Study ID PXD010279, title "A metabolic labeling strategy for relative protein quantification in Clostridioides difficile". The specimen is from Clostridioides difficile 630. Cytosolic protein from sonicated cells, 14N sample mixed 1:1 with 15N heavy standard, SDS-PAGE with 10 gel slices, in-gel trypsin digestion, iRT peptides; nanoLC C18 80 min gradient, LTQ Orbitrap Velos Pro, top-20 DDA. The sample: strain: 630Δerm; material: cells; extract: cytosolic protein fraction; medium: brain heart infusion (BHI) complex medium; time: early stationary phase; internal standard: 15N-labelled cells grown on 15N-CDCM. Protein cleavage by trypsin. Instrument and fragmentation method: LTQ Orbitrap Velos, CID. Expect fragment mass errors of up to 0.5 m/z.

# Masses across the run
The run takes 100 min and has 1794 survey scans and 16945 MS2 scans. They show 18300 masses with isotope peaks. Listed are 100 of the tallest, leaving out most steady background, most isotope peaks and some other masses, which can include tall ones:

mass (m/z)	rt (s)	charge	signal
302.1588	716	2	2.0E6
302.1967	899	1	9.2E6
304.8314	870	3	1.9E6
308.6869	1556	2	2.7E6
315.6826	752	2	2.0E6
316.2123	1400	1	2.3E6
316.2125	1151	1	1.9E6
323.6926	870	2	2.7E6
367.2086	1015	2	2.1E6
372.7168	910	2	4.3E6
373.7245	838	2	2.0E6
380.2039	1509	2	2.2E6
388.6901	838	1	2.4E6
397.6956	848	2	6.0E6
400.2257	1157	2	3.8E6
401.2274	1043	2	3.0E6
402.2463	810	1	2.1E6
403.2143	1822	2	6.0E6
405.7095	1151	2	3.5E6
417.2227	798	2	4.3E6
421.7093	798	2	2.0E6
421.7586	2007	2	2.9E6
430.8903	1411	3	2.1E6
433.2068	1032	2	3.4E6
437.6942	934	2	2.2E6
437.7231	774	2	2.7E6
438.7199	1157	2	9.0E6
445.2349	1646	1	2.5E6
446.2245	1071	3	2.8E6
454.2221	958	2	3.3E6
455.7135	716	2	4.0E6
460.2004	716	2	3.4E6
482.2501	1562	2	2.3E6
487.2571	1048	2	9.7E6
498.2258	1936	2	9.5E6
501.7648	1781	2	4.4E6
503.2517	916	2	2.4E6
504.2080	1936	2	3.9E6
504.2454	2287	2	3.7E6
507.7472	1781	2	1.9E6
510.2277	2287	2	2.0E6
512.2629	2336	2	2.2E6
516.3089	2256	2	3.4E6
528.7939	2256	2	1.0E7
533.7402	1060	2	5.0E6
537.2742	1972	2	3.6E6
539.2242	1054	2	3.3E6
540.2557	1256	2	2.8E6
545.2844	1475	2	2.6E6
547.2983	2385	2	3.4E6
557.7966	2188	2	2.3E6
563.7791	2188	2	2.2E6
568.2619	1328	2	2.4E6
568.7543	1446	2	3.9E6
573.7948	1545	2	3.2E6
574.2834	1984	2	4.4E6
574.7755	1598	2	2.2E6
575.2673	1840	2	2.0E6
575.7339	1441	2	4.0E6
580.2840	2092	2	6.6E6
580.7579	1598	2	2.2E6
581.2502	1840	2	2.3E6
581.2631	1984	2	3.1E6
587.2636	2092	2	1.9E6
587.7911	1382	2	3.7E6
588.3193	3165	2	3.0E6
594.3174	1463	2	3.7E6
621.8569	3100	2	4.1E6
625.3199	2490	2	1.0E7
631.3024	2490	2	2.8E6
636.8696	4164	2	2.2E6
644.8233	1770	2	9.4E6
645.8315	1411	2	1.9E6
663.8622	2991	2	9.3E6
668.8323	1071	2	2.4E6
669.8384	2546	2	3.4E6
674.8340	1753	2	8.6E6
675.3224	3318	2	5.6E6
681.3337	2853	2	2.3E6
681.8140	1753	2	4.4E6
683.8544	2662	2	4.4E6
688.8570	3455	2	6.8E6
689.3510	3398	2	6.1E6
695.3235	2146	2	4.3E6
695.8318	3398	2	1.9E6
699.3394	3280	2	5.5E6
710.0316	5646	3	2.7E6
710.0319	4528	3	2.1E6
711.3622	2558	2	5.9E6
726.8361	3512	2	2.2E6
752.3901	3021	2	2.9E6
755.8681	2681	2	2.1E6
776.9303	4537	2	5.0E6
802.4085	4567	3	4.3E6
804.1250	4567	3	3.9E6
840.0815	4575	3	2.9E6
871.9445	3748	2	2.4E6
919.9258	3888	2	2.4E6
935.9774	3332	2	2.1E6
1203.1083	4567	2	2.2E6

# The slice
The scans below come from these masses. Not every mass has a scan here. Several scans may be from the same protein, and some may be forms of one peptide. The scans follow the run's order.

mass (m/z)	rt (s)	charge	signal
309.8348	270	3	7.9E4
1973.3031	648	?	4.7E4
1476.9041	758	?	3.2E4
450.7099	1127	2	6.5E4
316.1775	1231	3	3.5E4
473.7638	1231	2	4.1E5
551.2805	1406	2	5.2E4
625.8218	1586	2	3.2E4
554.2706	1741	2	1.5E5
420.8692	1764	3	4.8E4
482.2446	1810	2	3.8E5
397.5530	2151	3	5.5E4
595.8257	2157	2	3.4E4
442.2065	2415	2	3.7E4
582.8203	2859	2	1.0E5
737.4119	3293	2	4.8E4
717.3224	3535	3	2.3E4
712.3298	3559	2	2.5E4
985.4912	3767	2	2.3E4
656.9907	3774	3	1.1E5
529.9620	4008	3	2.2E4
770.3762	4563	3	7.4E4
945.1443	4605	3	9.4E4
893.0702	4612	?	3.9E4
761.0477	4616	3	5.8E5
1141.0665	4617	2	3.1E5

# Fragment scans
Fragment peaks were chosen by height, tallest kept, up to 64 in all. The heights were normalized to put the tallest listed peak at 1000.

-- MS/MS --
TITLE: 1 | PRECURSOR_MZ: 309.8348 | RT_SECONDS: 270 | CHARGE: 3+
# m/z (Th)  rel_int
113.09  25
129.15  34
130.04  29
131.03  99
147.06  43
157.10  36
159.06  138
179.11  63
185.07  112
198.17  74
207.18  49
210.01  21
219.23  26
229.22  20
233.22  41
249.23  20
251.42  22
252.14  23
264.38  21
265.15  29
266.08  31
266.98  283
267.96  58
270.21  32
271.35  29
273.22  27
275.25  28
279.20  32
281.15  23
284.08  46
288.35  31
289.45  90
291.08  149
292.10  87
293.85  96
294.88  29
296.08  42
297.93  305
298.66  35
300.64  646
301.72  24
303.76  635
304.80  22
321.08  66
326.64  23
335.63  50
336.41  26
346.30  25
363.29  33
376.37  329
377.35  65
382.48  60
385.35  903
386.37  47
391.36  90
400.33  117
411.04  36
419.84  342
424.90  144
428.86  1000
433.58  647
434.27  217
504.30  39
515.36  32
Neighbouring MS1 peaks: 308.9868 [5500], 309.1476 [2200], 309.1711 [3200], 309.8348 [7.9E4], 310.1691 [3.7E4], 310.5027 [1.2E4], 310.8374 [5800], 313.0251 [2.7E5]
Proposed peptide: ASVKEEHK
Est. probability: 0.99
Runners-up: n/a
Protein: Dihydrolipoyl dehydrogenase (acoL, Q18CC1)
Fragment annotation: a2 (131.03), y1 (147.06), b2 (159.06), b4-NH3++ or b4-H2O++ (185.07), y2 (284.08), precursor-H2O+++ (303.76), y6++ (385.35), b7++ (391.36), y7++ (428.86), b5 (515.36)

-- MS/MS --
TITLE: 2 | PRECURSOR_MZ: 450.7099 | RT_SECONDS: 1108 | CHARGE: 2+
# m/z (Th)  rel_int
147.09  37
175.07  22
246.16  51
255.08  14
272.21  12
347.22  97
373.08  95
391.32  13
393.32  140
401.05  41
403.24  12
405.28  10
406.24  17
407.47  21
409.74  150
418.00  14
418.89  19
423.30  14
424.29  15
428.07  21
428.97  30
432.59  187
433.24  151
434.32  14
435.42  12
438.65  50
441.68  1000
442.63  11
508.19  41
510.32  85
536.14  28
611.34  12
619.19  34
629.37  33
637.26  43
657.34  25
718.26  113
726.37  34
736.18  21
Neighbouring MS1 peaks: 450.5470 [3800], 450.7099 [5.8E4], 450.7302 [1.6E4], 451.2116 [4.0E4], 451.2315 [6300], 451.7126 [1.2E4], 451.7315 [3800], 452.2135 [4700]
Proposed peptide: ENM[Oxidation]YTVK
Est. probability: 0.99
Runners-up: n/a
Protein: Threonine--tRNA ligase (thrS, Q189B8)
Fragment annotation: y1 (147.09), y2 (246.16), y3 (347.22), b3-H2O (373.08), precursor-H2O++ (441.68), y4 (510.32), b4-H2O (536.14), b5-H2O (637.26), y5 (657.34), a6 (726.37)

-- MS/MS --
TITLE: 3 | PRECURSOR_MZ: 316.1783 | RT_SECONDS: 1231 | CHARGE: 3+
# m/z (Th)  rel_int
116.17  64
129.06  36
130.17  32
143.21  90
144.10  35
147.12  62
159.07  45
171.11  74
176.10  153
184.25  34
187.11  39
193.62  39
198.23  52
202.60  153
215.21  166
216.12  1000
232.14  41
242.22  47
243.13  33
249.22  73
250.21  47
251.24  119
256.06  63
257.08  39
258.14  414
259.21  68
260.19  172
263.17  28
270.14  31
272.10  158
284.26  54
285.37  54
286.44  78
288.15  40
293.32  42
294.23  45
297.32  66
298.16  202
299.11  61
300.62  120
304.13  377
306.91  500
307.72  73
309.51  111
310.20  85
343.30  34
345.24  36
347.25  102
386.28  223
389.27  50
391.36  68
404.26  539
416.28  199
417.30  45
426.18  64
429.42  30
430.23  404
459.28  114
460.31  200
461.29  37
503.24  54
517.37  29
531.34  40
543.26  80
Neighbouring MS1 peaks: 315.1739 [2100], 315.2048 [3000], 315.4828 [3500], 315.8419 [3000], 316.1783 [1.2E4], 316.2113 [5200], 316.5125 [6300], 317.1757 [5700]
Proposed peptide: DKGEIGSIK
Est. probability: 0.99
Runners-up: n/a
Protein: Threonine--tRNA ligase (thrS, Q189B8)
Fragment annotation: y1 (147.12), y4++ (202.60), y2 (260.19), b5++ (272.10), b6++ (300.62), precursor-H2O+++ (310.20), y3 (347.25), y4-H2O (386.28), y4 (404.26), y8++ (416.28), b4 (430.23), y5 (517.37), b5 (543.26)

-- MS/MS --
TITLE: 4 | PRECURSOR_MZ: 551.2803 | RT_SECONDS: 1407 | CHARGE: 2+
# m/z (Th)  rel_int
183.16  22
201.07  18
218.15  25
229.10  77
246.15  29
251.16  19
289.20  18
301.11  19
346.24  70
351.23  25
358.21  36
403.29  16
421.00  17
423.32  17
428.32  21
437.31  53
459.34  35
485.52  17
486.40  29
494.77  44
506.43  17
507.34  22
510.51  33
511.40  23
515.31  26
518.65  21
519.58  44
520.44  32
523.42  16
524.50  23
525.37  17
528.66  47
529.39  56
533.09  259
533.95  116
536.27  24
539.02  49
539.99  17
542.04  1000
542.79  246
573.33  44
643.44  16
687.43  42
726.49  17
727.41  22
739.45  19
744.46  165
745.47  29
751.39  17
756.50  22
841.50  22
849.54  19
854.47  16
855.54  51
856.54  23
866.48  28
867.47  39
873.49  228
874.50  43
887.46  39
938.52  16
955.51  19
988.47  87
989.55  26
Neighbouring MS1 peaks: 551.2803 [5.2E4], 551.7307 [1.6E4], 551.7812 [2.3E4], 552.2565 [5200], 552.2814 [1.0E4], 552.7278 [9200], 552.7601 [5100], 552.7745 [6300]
Proposed peptide: IDEGNNLGAAK
Est. probability: 0.99
Runners-up: n/a
Protein: CoA enzyme activase (CD630_17690, Q186X9)
Fragment annotation: y2 (218.15), b2 (229.10), y3 (289.20), y4 (346.24), b3 (358.21), y9++ (437.31), y5 (459.34), y10++ (494.77), b5 (529.39), precursor-H2O++ (542.04), y6 (573.33), y7 (687.43), y8-NH3 (727.41), y8 (744.46), y8 iso1 (745.47), b7 (756.50), y9-H2O (855.54), b9-H2O (866.48), b9-NH3 (867.47), y9 (873.49), y9 iso1 (874.50), b10 (955.51), y10 (988.47), y10 iso1 (989.55)

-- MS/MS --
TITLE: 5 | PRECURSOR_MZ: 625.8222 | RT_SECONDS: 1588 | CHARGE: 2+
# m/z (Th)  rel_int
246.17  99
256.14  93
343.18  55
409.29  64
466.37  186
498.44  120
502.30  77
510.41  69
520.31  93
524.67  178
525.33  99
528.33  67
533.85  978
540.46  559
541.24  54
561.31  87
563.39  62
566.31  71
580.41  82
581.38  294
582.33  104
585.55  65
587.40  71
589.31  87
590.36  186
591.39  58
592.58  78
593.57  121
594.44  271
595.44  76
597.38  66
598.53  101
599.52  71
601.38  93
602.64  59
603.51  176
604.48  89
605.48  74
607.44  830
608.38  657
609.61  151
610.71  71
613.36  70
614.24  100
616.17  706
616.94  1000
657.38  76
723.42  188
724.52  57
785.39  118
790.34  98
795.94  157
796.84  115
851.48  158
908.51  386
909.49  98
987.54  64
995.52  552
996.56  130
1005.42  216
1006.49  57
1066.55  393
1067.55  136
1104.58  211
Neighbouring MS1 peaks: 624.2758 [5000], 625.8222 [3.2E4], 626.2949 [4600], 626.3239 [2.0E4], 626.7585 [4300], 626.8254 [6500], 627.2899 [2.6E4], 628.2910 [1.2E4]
Proposed peptide: ALASGQEQGYVK
Est. probability: 0.99
Runners-up: n/a
Protein: Dihydrolipoyl dehydrogenase (acoL, Q18CC1)
Fragment annotation: y2 (246.17), b3 (256.14), b4 (343.18), y3 (409.29), y4 (466.37), y9++ (498.44), b6-H2O (510.41), b6 (528.33), y10++ (533.85), y11++ (590.36), y5 (594.44), y5 iso1 (595.44), precursor-H2O++ (616.94), b7 (657.38), y6 (723.42), y6 iso1 (724.52), b8 (785.39), y7 (851.48), y8 (908.51), y8 iso1 (909.49), b10-H2O (987.54), y9 (995.52), y9 iso1 (996.56), b10 (1005.42), b10 iso1 (1006.49), y10 (1066.55), y10 iso1 (1067.55), b11 (1104.58)

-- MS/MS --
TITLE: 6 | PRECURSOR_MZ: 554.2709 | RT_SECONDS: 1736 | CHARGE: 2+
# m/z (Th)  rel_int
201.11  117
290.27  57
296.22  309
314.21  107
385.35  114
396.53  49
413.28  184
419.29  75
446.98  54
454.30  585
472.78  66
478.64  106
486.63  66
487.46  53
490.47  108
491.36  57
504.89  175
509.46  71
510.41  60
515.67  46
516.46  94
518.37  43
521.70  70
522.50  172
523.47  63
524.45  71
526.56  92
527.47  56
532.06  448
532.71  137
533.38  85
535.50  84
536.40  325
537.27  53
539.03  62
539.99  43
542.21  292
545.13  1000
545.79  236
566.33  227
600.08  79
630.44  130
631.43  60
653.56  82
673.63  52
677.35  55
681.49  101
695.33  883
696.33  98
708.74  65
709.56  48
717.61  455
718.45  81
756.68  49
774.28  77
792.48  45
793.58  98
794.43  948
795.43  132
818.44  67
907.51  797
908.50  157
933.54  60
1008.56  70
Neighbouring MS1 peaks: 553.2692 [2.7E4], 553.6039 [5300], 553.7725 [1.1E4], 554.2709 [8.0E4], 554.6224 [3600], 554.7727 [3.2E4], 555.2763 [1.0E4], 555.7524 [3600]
Proposed peptide: VTIVEM[Oxidation]EDR
Est. probability: 0.99
Runners-up: n/a
Protein: Dihydrolipoyl dehydrogenase (acoL, Q18CC1)
Fragment annotation: b2 (201.11), y2 (290.27), b3-H2O (296.22), b3 (314.21), a4 (385.35), b4 (413.28), y3 (419.29), y7++ (454.30), y8++ (504.89), b5-H2O (524.45), b5 (542.21), precursor-H2O++ (545.13), y4 (566.33), y5-H2O (677.35), y5 (695.33), y5 iso1 (696.33), y6 (794.43), y6 iso1 (795.43), b7 (818.44), y7 (907.51), y7 iso1 (908.50), b8 (933.54), y8 (1008.56)

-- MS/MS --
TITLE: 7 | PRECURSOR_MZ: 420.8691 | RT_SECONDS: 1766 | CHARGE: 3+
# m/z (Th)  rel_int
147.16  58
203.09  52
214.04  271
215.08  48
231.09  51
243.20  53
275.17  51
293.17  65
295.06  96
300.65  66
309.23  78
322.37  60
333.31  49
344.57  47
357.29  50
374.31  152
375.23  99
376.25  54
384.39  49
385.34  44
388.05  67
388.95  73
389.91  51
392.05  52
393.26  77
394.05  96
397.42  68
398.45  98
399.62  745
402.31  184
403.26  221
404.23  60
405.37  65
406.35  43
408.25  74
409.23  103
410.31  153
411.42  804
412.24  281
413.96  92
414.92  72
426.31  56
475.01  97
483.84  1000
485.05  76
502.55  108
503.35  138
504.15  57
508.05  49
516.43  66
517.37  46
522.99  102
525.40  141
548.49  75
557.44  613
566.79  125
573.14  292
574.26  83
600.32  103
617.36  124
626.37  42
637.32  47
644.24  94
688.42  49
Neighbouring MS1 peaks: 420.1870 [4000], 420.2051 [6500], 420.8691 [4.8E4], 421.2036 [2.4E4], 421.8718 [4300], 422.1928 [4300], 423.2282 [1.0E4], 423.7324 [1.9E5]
Proposed peptide: FM[Oxidation]DYANEVKK
Est. probability: 0.99
Runners-up: n/a
Protein: Threonine--tRNA ligase (thrS, Q189B8)
Fragment annotation: y1 (147.16), y2 (275.17), b2 (295.06), y5++ (309.23), y3-NH3 (357.29), y3 (374.31), y7++ (426.31), y8++ (483.84), y4 (503.35), y9++ (557.44), b4 (573.14), b4 iso1 (574.26), y5-NH3 (600.32), y5 (617.36), b5 (644.24), y6 (688.42)

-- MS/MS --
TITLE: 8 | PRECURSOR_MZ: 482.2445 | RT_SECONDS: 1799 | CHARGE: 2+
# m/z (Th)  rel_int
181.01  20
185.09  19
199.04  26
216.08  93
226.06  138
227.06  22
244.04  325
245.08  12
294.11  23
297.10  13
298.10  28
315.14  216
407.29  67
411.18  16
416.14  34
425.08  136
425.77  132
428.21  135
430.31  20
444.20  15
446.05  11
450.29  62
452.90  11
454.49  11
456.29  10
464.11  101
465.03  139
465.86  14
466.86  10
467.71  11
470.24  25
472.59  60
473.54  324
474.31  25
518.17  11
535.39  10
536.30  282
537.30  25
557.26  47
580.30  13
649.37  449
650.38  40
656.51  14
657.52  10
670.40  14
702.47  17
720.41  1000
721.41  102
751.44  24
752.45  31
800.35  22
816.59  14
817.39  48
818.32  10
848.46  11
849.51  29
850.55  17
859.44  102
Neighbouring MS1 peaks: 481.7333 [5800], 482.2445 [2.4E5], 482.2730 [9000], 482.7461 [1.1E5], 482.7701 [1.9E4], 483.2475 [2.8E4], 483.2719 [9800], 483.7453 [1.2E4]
Proposed peptide: NEALELM[Oxidation]K
Est. probability: 0.99
Runners-up: n/a
Protein: Threonine--tRNA ligase (thrS, Q189B8)
Fragment annotation: a2 (216.08), b2-H2O (226.06), b2 (244.04), y2 (294.11), b3-NH3 (298.10), b3 (315.14), y3 (407.29), y7++ (425.08), b4 (428.21), precursor-H2O++ (473.54), y4 (536.30), y4 iso1 (537.30), b5 (557.26), y5 (649.37), y5 iso1 (650.38), y6 (720.41), y6 iso1 (721.41), b7-NH3 (800.35), b7 (817.39), b7 iso1 (818.32), y7 (849.51), y7 iso1 (850.55)

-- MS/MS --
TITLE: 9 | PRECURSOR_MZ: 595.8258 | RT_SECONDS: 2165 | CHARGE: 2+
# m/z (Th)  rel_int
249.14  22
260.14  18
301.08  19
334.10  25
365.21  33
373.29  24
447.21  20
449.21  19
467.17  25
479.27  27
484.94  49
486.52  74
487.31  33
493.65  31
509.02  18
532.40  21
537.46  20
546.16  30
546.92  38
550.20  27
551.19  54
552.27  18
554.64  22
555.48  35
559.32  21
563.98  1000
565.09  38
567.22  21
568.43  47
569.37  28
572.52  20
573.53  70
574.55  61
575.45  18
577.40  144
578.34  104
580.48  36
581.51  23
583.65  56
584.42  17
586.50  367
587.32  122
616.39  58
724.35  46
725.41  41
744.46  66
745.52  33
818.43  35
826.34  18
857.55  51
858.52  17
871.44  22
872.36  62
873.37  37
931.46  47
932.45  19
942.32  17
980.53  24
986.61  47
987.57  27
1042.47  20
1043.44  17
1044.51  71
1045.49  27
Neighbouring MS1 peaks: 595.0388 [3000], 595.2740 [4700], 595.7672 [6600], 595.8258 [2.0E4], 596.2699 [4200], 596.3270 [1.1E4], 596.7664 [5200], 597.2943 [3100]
Proposed peptide: GM[Oxidation]ELKNELLK
Est. probability: 0.99
Runners-up: n/a
Protein: Threonine--tRNA ligase (thrS, Q189B8)
Fragment annotation: b3 (334.10), y3 (373.29), b4 (447.21), precursor-H2O++ (586.50), y5 (616.39), y6 (744.46), y6 iso1 (745.52), b7 (818.43), y7 (857.55), y7 iso1 (858.52), b8 (931.46), b8 iso1 (932.45), y8 (986.61), y8 iso1 (987.57), b9 (1044.51), b9 iso1 (1045.49)

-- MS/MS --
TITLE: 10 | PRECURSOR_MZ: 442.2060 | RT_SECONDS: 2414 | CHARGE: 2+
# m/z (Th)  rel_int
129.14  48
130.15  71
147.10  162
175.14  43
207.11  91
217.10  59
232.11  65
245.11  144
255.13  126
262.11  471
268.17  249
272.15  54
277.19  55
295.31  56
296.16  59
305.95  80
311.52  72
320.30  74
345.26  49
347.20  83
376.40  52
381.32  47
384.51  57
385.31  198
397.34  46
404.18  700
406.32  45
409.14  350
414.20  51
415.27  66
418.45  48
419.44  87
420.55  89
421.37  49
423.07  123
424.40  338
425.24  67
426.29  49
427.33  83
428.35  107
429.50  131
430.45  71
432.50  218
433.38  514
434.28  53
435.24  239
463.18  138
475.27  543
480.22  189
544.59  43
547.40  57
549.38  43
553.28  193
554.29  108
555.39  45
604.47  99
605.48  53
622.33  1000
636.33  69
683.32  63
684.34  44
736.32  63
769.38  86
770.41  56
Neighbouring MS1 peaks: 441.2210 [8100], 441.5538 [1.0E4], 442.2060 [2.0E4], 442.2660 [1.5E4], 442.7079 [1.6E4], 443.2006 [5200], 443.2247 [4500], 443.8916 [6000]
Proposed peptide: FNFAGN[Deamidated]GR
Est. probability: 0.95
Runners-up: n/a
Protein: Dihydrolipoyl dehydrogenase (acoL, Q18CC1)
Fragment annotation: y1 (175.14), y2 (232.11), b2-NH3 (245.11), b2 (262.11), y3 (347.20), y4 (404.18), b3 (409.14), precursor-H2O++ (433.38), b4-NH3 (463.18), y5 (475.27), b4 (480.22), y6 (622.33), y7 (736.32)

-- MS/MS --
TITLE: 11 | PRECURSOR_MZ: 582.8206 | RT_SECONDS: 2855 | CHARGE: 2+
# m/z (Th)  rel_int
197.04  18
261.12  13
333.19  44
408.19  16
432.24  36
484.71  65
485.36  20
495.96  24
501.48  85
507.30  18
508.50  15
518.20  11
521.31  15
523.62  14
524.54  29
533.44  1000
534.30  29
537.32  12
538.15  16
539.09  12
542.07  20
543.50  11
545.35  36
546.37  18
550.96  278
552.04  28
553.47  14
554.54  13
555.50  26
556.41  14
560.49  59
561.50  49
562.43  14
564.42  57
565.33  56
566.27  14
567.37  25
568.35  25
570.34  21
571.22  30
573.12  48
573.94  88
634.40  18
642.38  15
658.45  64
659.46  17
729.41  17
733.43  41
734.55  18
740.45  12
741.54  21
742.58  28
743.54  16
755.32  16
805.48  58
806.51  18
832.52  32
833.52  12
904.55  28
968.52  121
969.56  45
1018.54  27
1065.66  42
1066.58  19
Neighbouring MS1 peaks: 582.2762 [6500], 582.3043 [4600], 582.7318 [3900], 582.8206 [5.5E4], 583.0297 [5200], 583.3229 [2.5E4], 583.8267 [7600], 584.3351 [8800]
Proposed peptide: VPYM[Oxidation]LIVGEK
Est. probability: 0.99
Runners-up: n/a
Protein: Threonine--tRNA ligase (thrS, Q189B8)
Fragment annotation: y3 (333.19), y4 (432.24), y8++ (484.71), y9++ (533.44), y5 (545.35), precursor-H2O++ (573.94), y6 (658.45), y6 iso1 (659.46), b6 (733.43), b6 iso1 (734.55), y7 (805.48), y7 iso1 (806.51), b7 (832.52), b7 iso1 (833.52), y8 (968.52), y8 iso1 (969.56), b9 (1018.54), y9 (1065.66), y9 iso1 (1066.58)

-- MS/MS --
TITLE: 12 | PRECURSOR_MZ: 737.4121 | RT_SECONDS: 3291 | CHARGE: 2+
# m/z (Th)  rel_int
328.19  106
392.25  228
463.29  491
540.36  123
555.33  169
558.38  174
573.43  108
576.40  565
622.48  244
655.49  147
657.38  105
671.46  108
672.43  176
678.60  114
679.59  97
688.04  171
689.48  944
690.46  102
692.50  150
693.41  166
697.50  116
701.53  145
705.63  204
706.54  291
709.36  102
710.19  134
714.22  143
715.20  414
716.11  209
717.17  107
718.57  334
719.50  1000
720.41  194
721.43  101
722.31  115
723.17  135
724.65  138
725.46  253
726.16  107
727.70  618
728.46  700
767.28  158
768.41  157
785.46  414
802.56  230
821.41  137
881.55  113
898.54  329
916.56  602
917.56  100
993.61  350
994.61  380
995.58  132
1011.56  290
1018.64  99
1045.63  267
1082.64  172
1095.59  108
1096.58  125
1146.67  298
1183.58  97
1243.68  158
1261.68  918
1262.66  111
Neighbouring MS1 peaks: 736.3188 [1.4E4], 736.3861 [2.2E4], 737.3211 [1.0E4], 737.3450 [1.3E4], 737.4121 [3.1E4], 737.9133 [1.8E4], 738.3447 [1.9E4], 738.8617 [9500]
Proposed peptide: VLDTENIIIATGSK
Est. probability: 0.99
Runners-up: n/a
Protein: Dihydrolipoyl dehydrogenase (acoL, Q18CC1)
Fragment annotation: b3 (328.19), y4 (392.25), y5 (463.29), b5-H2O (540.36), b5 or y6-H2O (558.38), y6 (576.40), y7-H2O (671.46), b6 or y7-NH3 (672.43), y13++ (688.04), y7 (689.48), y7 iso1 (690.46), precursor-H2O++ (728.46), b7 (785.46), y8 (802.56), b8-NH3 (881.55), b8 (898.54), y9 (916.56), y9 iso1 (917.56), b9-H2O (993.61), b9-NH3 (994.61), b9-NH3 iso1 (995.58), b9 (1011.56), y10 (1045.63), b10 (1082.64), y11 (1146.67), b11 (1183.58), y12-H2O (1243.68), y12 (1261.68), y12 iso1 (1262.66)

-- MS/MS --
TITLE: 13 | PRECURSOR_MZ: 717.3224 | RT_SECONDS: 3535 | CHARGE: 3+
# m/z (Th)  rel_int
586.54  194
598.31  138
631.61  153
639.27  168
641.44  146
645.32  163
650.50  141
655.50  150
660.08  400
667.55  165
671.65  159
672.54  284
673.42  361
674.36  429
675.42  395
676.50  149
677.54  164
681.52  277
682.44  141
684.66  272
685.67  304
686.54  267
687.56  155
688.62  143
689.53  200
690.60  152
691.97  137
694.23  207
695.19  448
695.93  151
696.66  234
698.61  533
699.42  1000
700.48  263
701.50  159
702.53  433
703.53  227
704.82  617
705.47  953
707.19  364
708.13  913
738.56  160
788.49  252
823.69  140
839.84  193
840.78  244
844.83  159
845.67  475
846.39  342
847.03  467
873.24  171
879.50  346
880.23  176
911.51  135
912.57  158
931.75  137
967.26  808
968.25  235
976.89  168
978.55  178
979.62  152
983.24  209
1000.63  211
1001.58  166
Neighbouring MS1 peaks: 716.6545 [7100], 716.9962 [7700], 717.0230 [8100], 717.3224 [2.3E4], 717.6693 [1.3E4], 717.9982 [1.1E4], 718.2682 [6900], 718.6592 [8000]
Proposed peptide: unknown

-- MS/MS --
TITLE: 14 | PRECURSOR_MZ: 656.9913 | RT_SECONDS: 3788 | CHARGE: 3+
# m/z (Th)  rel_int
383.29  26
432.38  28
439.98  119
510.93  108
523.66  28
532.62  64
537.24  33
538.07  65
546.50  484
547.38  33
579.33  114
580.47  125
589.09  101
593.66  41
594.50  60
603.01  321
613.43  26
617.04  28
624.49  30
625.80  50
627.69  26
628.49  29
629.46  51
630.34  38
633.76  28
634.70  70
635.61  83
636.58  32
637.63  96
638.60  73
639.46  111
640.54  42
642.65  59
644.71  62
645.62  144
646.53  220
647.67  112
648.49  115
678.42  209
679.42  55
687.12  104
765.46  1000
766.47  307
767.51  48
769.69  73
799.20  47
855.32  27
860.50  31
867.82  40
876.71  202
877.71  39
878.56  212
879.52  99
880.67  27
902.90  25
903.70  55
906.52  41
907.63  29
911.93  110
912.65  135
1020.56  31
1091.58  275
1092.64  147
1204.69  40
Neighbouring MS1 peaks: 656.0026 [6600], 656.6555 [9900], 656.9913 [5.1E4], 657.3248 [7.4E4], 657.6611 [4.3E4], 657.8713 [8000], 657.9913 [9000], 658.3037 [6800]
Proposed peptide: DGSIKEFENAISVM[Oxidation]DVAK
Est. probability: 0.99
Runners-up: n/a
Protein: Threonine--tRNA ligase (thrS, Q189B8)
Fragment annotation: y7++ (383.29), y4 (432.38), y8++ (439.98), b9++ (510.93), b10++ (546.50), y5 (579.33), b11++ (603.01), b12++ (646.53), y6 (678.42), y6 iso1 (679.42), b13-H2O++ (687.12), y7 (765.46), y7 iso1 (766.47), y14++ (799.20), y8-H2O (860.50), b16++ (876.71), y8 (878.56), y8 iso1 (879.52), b8 (906.52), b8 iso1 (907.63), b17++ (911.93), b9 (1020.56), b10 (1091.58), b10 iso1 (1092.64), b11 (1204.69)

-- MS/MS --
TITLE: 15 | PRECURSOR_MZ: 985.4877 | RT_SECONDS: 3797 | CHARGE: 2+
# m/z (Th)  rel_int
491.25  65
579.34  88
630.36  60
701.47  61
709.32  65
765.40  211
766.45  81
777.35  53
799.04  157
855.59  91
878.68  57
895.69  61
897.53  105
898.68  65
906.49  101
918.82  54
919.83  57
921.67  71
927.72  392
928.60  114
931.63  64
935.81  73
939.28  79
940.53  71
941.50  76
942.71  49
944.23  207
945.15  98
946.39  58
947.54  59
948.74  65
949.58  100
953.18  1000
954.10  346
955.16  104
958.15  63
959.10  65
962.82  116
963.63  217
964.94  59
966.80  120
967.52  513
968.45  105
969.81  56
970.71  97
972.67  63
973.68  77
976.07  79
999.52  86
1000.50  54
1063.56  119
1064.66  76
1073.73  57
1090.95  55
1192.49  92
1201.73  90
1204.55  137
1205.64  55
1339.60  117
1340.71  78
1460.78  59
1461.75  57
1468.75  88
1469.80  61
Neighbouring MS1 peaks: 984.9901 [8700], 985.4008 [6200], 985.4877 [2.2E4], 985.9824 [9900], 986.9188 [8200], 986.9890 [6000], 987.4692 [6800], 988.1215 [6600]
Proposed peptide: DGSIKEFENAISVM[Oxidation]DVAK at M+1
Est. probability: 0.99
Runners-up: n/a
Protein: Threonine--tRNA ligase (thrS, Q189B8)
Fragment annotation: y5 (579.34), b6 (630.36), y7 (765.40), y7 iso1 (766.45), b7 (777.35), y14++ (799.04), y15++ (855.59), b8 (906.49), y17++ (927.72), y9-H2O (931.63), y9 (949.58), precursor-H2O++ (976.07), y10 (1063.56), y10 iso1 (1064.66), y11 (1192.49), b11 (1204.55), b11 iso1 (1205.64), y12 (1339.60), y12 iso1 (1340.71), y13 (1468.75), y13 iso1 (1469.80)

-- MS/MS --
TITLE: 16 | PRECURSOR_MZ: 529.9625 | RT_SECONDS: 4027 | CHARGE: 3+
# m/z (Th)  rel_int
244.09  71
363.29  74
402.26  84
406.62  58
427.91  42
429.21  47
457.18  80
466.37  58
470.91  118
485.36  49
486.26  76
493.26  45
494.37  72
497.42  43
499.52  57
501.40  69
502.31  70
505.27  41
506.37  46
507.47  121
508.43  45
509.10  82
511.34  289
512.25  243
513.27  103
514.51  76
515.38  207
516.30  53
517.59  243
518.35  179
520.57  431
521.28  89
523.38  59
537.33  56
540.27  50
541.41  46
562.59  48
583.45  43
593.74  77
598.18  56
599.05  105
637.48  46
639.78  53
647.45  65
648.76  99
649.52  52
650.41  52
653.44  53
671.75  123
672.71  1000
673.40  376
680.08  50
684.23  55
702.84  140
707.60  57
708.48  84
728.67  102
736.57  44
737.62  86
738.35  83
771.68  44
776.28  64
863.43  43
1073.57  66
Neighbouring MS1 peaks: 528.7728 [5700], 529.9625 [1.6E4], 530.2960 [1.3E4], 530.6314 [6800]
Proposed peptide: AGYIEIESPIILNR
Est. probability: 0.90
Runners-up: n/a
Protein: Threonine--tRNA ligase (thrS, Q189B8)
Fragment annotation: y3 (402.26), y4 (515.38), b10++ (537.33), b6 (647.45), y11++ (648.76), b12++ (650.41), y6-NH3 (708.48), b7 (776.28), b8 (863.43), b10 (1073.57)

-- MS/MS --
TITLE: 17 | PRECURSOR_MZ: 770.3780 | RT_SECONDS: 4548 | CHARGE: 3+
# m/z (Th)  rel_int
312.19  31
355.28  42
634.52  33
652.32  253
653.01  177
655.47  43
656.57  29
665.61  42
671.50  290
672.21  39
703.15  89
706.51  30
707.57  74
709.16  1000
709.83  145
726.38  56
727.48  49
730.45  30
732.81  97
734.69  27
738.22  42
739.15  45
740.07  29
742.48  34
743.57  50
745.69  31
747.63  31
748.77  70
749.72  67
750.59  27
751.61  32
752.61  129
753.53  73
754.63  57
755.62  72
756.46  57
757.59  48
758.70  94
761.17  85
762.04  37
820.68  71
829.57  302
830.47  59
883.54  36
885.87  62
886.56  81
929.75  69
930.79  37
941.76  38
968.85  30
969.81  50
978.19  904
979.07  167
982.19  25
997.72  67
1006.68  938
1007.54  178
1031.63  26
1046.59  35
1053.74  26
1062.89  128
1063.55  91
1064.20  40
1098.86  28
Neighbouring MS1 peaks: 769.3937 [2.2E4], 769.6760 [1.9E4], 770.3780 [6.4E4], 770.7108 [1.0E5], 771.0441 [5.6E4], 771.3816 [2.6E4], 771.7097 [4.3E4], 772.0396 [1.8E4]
Proposed peptide: LAIGPSIEN[Deamidated]GFYYDIDLDHR
Est. probability: 0.90
Runners-up: n/a
Protein: Threonine--tRNA ligase (thrS, Q189B8)
Fragment annotation: y2 (312.19), b4 (355.28), b7 (652.32), y17+++ (671.50), y18-H2O+++ (703.15), y11++ (707.57), y18+++ (709.16), y19+++ (732.81), y13++ (829.57), y7 (883.54), y16++ (978.19), y17++ (1006.68), y8 (1046.59), y18++ (1062.89)

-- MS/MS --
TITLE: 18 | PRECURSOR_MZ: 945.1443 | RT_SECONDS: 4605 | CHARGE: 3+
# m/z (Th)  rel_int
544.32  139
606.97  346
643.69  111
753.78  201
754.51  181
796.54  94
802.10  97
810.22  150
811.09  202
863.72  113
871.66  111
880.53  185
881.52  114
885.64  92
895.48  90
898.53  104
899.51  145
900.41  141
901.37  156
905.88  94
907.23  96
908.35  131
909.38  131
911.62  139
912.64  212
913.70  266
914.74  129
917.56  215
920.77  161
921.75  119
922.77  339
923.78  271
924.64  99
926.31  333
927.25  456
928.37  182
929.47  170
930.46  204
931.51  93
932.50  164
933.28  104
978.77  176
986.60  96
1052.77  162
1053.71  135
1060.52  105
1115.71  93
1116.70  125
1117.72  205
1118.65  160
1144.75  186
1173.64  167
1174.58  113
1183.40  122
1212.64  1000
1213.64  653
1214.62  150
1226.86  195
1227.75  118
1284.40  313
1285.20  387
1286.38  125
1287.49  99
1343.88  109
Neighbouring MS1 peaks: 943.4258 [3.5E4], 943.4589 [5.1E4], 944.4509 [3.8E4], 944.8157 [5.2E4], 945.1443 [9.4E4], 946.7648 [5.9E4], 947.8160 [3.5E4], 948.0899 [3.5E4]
Proposed peptide: EQGEDYKVELISDLPESEIISFYK at M+2
Est. probability: 0.85
Runners-up: n/a
Protein: Threonine--tRNA ligase (thrS, Q189B8)
Fragment annotation: y4 (544.32), y10++ (606.97), b13++ (753.78), y7 (899.51), y8 (986.60), b9-H2O (1060.52), y9 (1115.71), b20++ (1144.75), b10-H2O (1173.64), b10-H2O iso1 (1174.58), y10 (1212.64), y10 iso1 (1213.64)

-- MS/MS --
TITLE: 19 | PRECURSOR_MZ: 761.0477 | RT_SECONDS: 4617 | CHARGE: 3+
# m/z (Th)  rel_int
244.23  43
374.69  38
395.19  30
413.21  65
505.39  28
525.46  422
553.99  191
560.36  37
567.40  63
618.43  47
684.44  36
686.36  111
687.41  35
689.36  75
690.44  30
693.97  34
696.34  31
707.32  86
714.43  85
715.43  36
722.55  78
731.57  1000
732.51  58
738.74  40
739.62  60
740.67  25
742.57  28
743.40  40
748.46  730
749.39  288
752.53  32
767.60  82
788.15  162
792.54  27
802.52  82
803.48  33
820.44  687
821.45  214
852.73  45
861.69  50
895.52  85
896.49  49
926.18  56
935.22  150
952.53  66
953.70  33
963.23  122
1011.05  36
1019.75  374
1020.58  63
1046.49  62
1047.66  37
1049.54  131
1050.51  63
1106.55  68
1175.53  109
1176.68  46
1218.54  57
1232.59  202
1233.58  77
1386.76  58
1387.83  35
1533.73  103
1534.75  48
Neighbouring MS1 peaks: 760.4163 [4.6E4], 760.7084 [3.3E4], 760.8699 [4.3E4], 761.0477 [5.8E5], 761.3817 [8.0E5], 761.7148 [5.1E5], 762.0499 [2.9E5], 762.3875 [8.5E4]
Proposed peptide: ELGLFM[Oxidation]IPEEGPGFPM[Oxidation]FLPK
Est. probability: 0.99
Runners-up: n/a
Protein: Threonine--tRNA ligase (thrS, Q189B8)
Fragment annotation: y2 (244.23), y6++ (374.69), b4-H2O (395.19), b4 (413.21), y9++ (525.46), y10++ (553.99), b5 (560.36), y11++ (618.43), b6-H2O (689.36), b6-H2O iso1 (690.44), b13++ (693.97), b6 (707.32), y13++ (731.57), y6 (748.46), y6 iso1 (749.39), b14++ (767.60), y14++ (788.15), b7-H2O (802.52), b7-H2O iso1 (803.48), b7 (820.44), b7 iso1 (821.45), y15++ (861.69), y7 (895.52), y7 iso1 (896.49), y16++ (935.22), y8 (952.53), y8 iso1 (953.70), b17++ (963.23), b18++ (1019.75), b9 (1046.49), b9 iso1 (1047.66), y9 (1049.54), y9 iso1 (1050.51), y10 (1106.55), b10 (1175.53), b10 iso1 (1176.68), y11-NH3 (1218.54), b11 (1232.59), b11 iso1 (1233.58), b13 (1386.76), b13 iso1 (1387.83), b14 (1533.73), b14 iso1 (1534.75)

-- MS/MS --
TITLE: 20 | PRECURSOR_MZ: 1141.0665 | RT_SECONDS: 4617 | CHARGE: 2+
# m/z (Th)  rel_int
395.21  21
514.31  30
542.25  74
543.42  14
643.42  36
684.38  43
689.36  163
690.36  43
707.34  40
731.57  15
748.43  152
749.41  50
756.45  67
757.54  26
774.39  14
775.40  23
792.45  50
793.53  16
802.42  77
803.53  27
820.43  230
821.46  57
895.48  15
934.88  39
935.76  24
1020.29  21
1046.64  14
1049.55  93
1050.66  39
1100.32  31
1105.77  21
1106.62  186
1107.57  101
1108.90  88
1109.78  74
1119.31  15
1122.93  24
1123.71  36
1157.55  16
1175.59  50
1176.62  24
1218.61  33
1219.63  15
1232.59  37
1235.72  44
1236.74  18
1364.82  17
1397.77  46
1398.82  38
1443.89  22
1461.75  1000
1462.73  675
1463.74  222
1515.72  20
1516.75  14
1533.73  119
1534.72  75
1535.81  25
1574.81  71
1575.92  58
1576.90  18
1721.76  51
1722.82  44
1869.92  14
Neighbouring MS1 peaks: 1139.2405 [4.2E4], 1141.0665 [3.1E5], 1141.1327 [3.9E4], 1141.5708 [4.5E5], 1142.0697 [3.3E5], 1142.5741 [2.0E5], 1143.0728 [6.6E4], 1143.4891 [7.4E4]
The same neutral mass as scan 19, in a different charge state and at about the same time. The peaks in common include scan 19's b10, b11, b14, y6, y7, y9, y10 and y16++.
Proposed peptide: ELGLFM[Oxidation]IPEEGPGFPM[Oxidation]FLPK
Est. probability: 0.99
Runners-up: n/a
Protein: Threonine--tRNA ligase (thrS, Q189B8)
Fragment annotation: b4-H2O (395.21), b5-H2O (542.25), b5-H2O iso1 (543.42), b6-H2O (689.36), b6 (707.34), y6 (748.43), y6 iso1 (749.41), a7 (792.45), b7-H2O (802.42), b7-H2O iso1 (803.53), b7 (820.43), b7 iso1 (821.46), y7 (895.48), y16++ (934.88), y9 (1049.55), y9 iso1 (1050.66), y10 (1106.62), y10 iso1 (1107.57), b10-H2O (1157.55), b10 (1175.59), b10 iso1 (1176.62), y11-NH3 (1218.61), y11-NH3 iso1 (1219.63), b11 (1232.59), y11 (1235.72), y11 iso1 (1236.74), y13 (1461.75), y13 iso1 (1462.73), b14-H2O (1515.72), b14 (1533.73), b14 iso1 (1534.72), y14 (1574.81), y14 iso1 (1575.92), y15 (1721.76), y15 iso1 (1722.82)

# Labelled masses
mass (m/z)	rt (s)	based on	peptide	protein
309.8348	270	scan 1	ASVKEEHK	acoL
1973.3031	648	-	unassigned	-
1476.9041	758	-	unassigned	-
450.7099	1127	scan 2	ENM[Oxidation]YTVK	thrS
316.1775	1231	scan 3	DKGEIGSIK	thrS
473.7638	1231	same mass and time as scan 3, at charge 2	DKGEIGSIK	thrS
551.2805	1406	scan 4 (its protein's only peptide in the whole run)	IDEGNNLGAAK	CoA enzyme activase (Q186X9) (rests on one peptide)
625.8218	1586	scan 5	ALASGQEQGYVK	acoL
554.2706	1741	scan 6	VTIVEM[Oxidation]EDR	acoL
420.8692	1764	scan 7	FM[Oxidation]DYANEVKK	thrS
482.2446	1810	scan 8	NEALELM[Oxidation]K	thrS
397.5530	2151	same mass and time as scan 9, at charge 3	GM[Oxidation]ELKNELLK	thrS
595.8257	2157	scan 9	GM[Oxidation]ELKNELLK	thrS
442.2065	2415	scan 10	FNFAGN[Deamidated]GR	acoL
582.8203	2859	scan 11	VPYM[Oxidation]LIVGEK	thrS
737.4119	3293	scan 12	VLDTENIIIATGSK	acoL
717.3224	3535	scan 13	unassigned	-
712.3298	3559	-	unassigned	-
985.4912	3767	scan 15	DGSIKEFENAISVM[Oxidation]DVAK at M+1	thrS
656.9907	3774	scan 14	DGSIKEFENAISVM[Oxidation]DVAK	thrS
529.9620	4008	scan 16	AGYIEIESPIILNR	thrS
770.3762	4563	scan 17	LAIGPSIEN[Deamidated]GFYYDIDLDHR	thrS
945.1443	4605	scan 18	EQGEDYKVELISDLPESEIISFYK at M+2	thrS
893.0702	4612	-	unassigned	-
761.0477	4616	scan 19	ELGLFM[Oxidation]IPEEGPGFPM[Oxidation]FLPK	thrS
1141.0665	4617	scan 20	ELGLFM[Oxidation]IPEEGPGFPM[Oxidation]FLPK	thrS

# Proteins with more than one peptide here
- Scans 1, 5, 6, 10 and 12: 5 peptides of Dihydrolipoyl dehydrogenase (acoL, Q18CC1). These scans cover residues 234-241, 249-262, 315-323 and 486-505 of its 576 residues.
- Scans 2, 3, 7, 8, 9, 11, 14, 15, 16, 17, 18, 19 and 20: 11 peptides of Threonine--tRNA ligase (thrS, Q189B8). These scans cover residues 8-25, 92-111, 142-173, 249-278, 287-300, 314-320, 549-558, 588-597 and 610-618 of its 639 residues.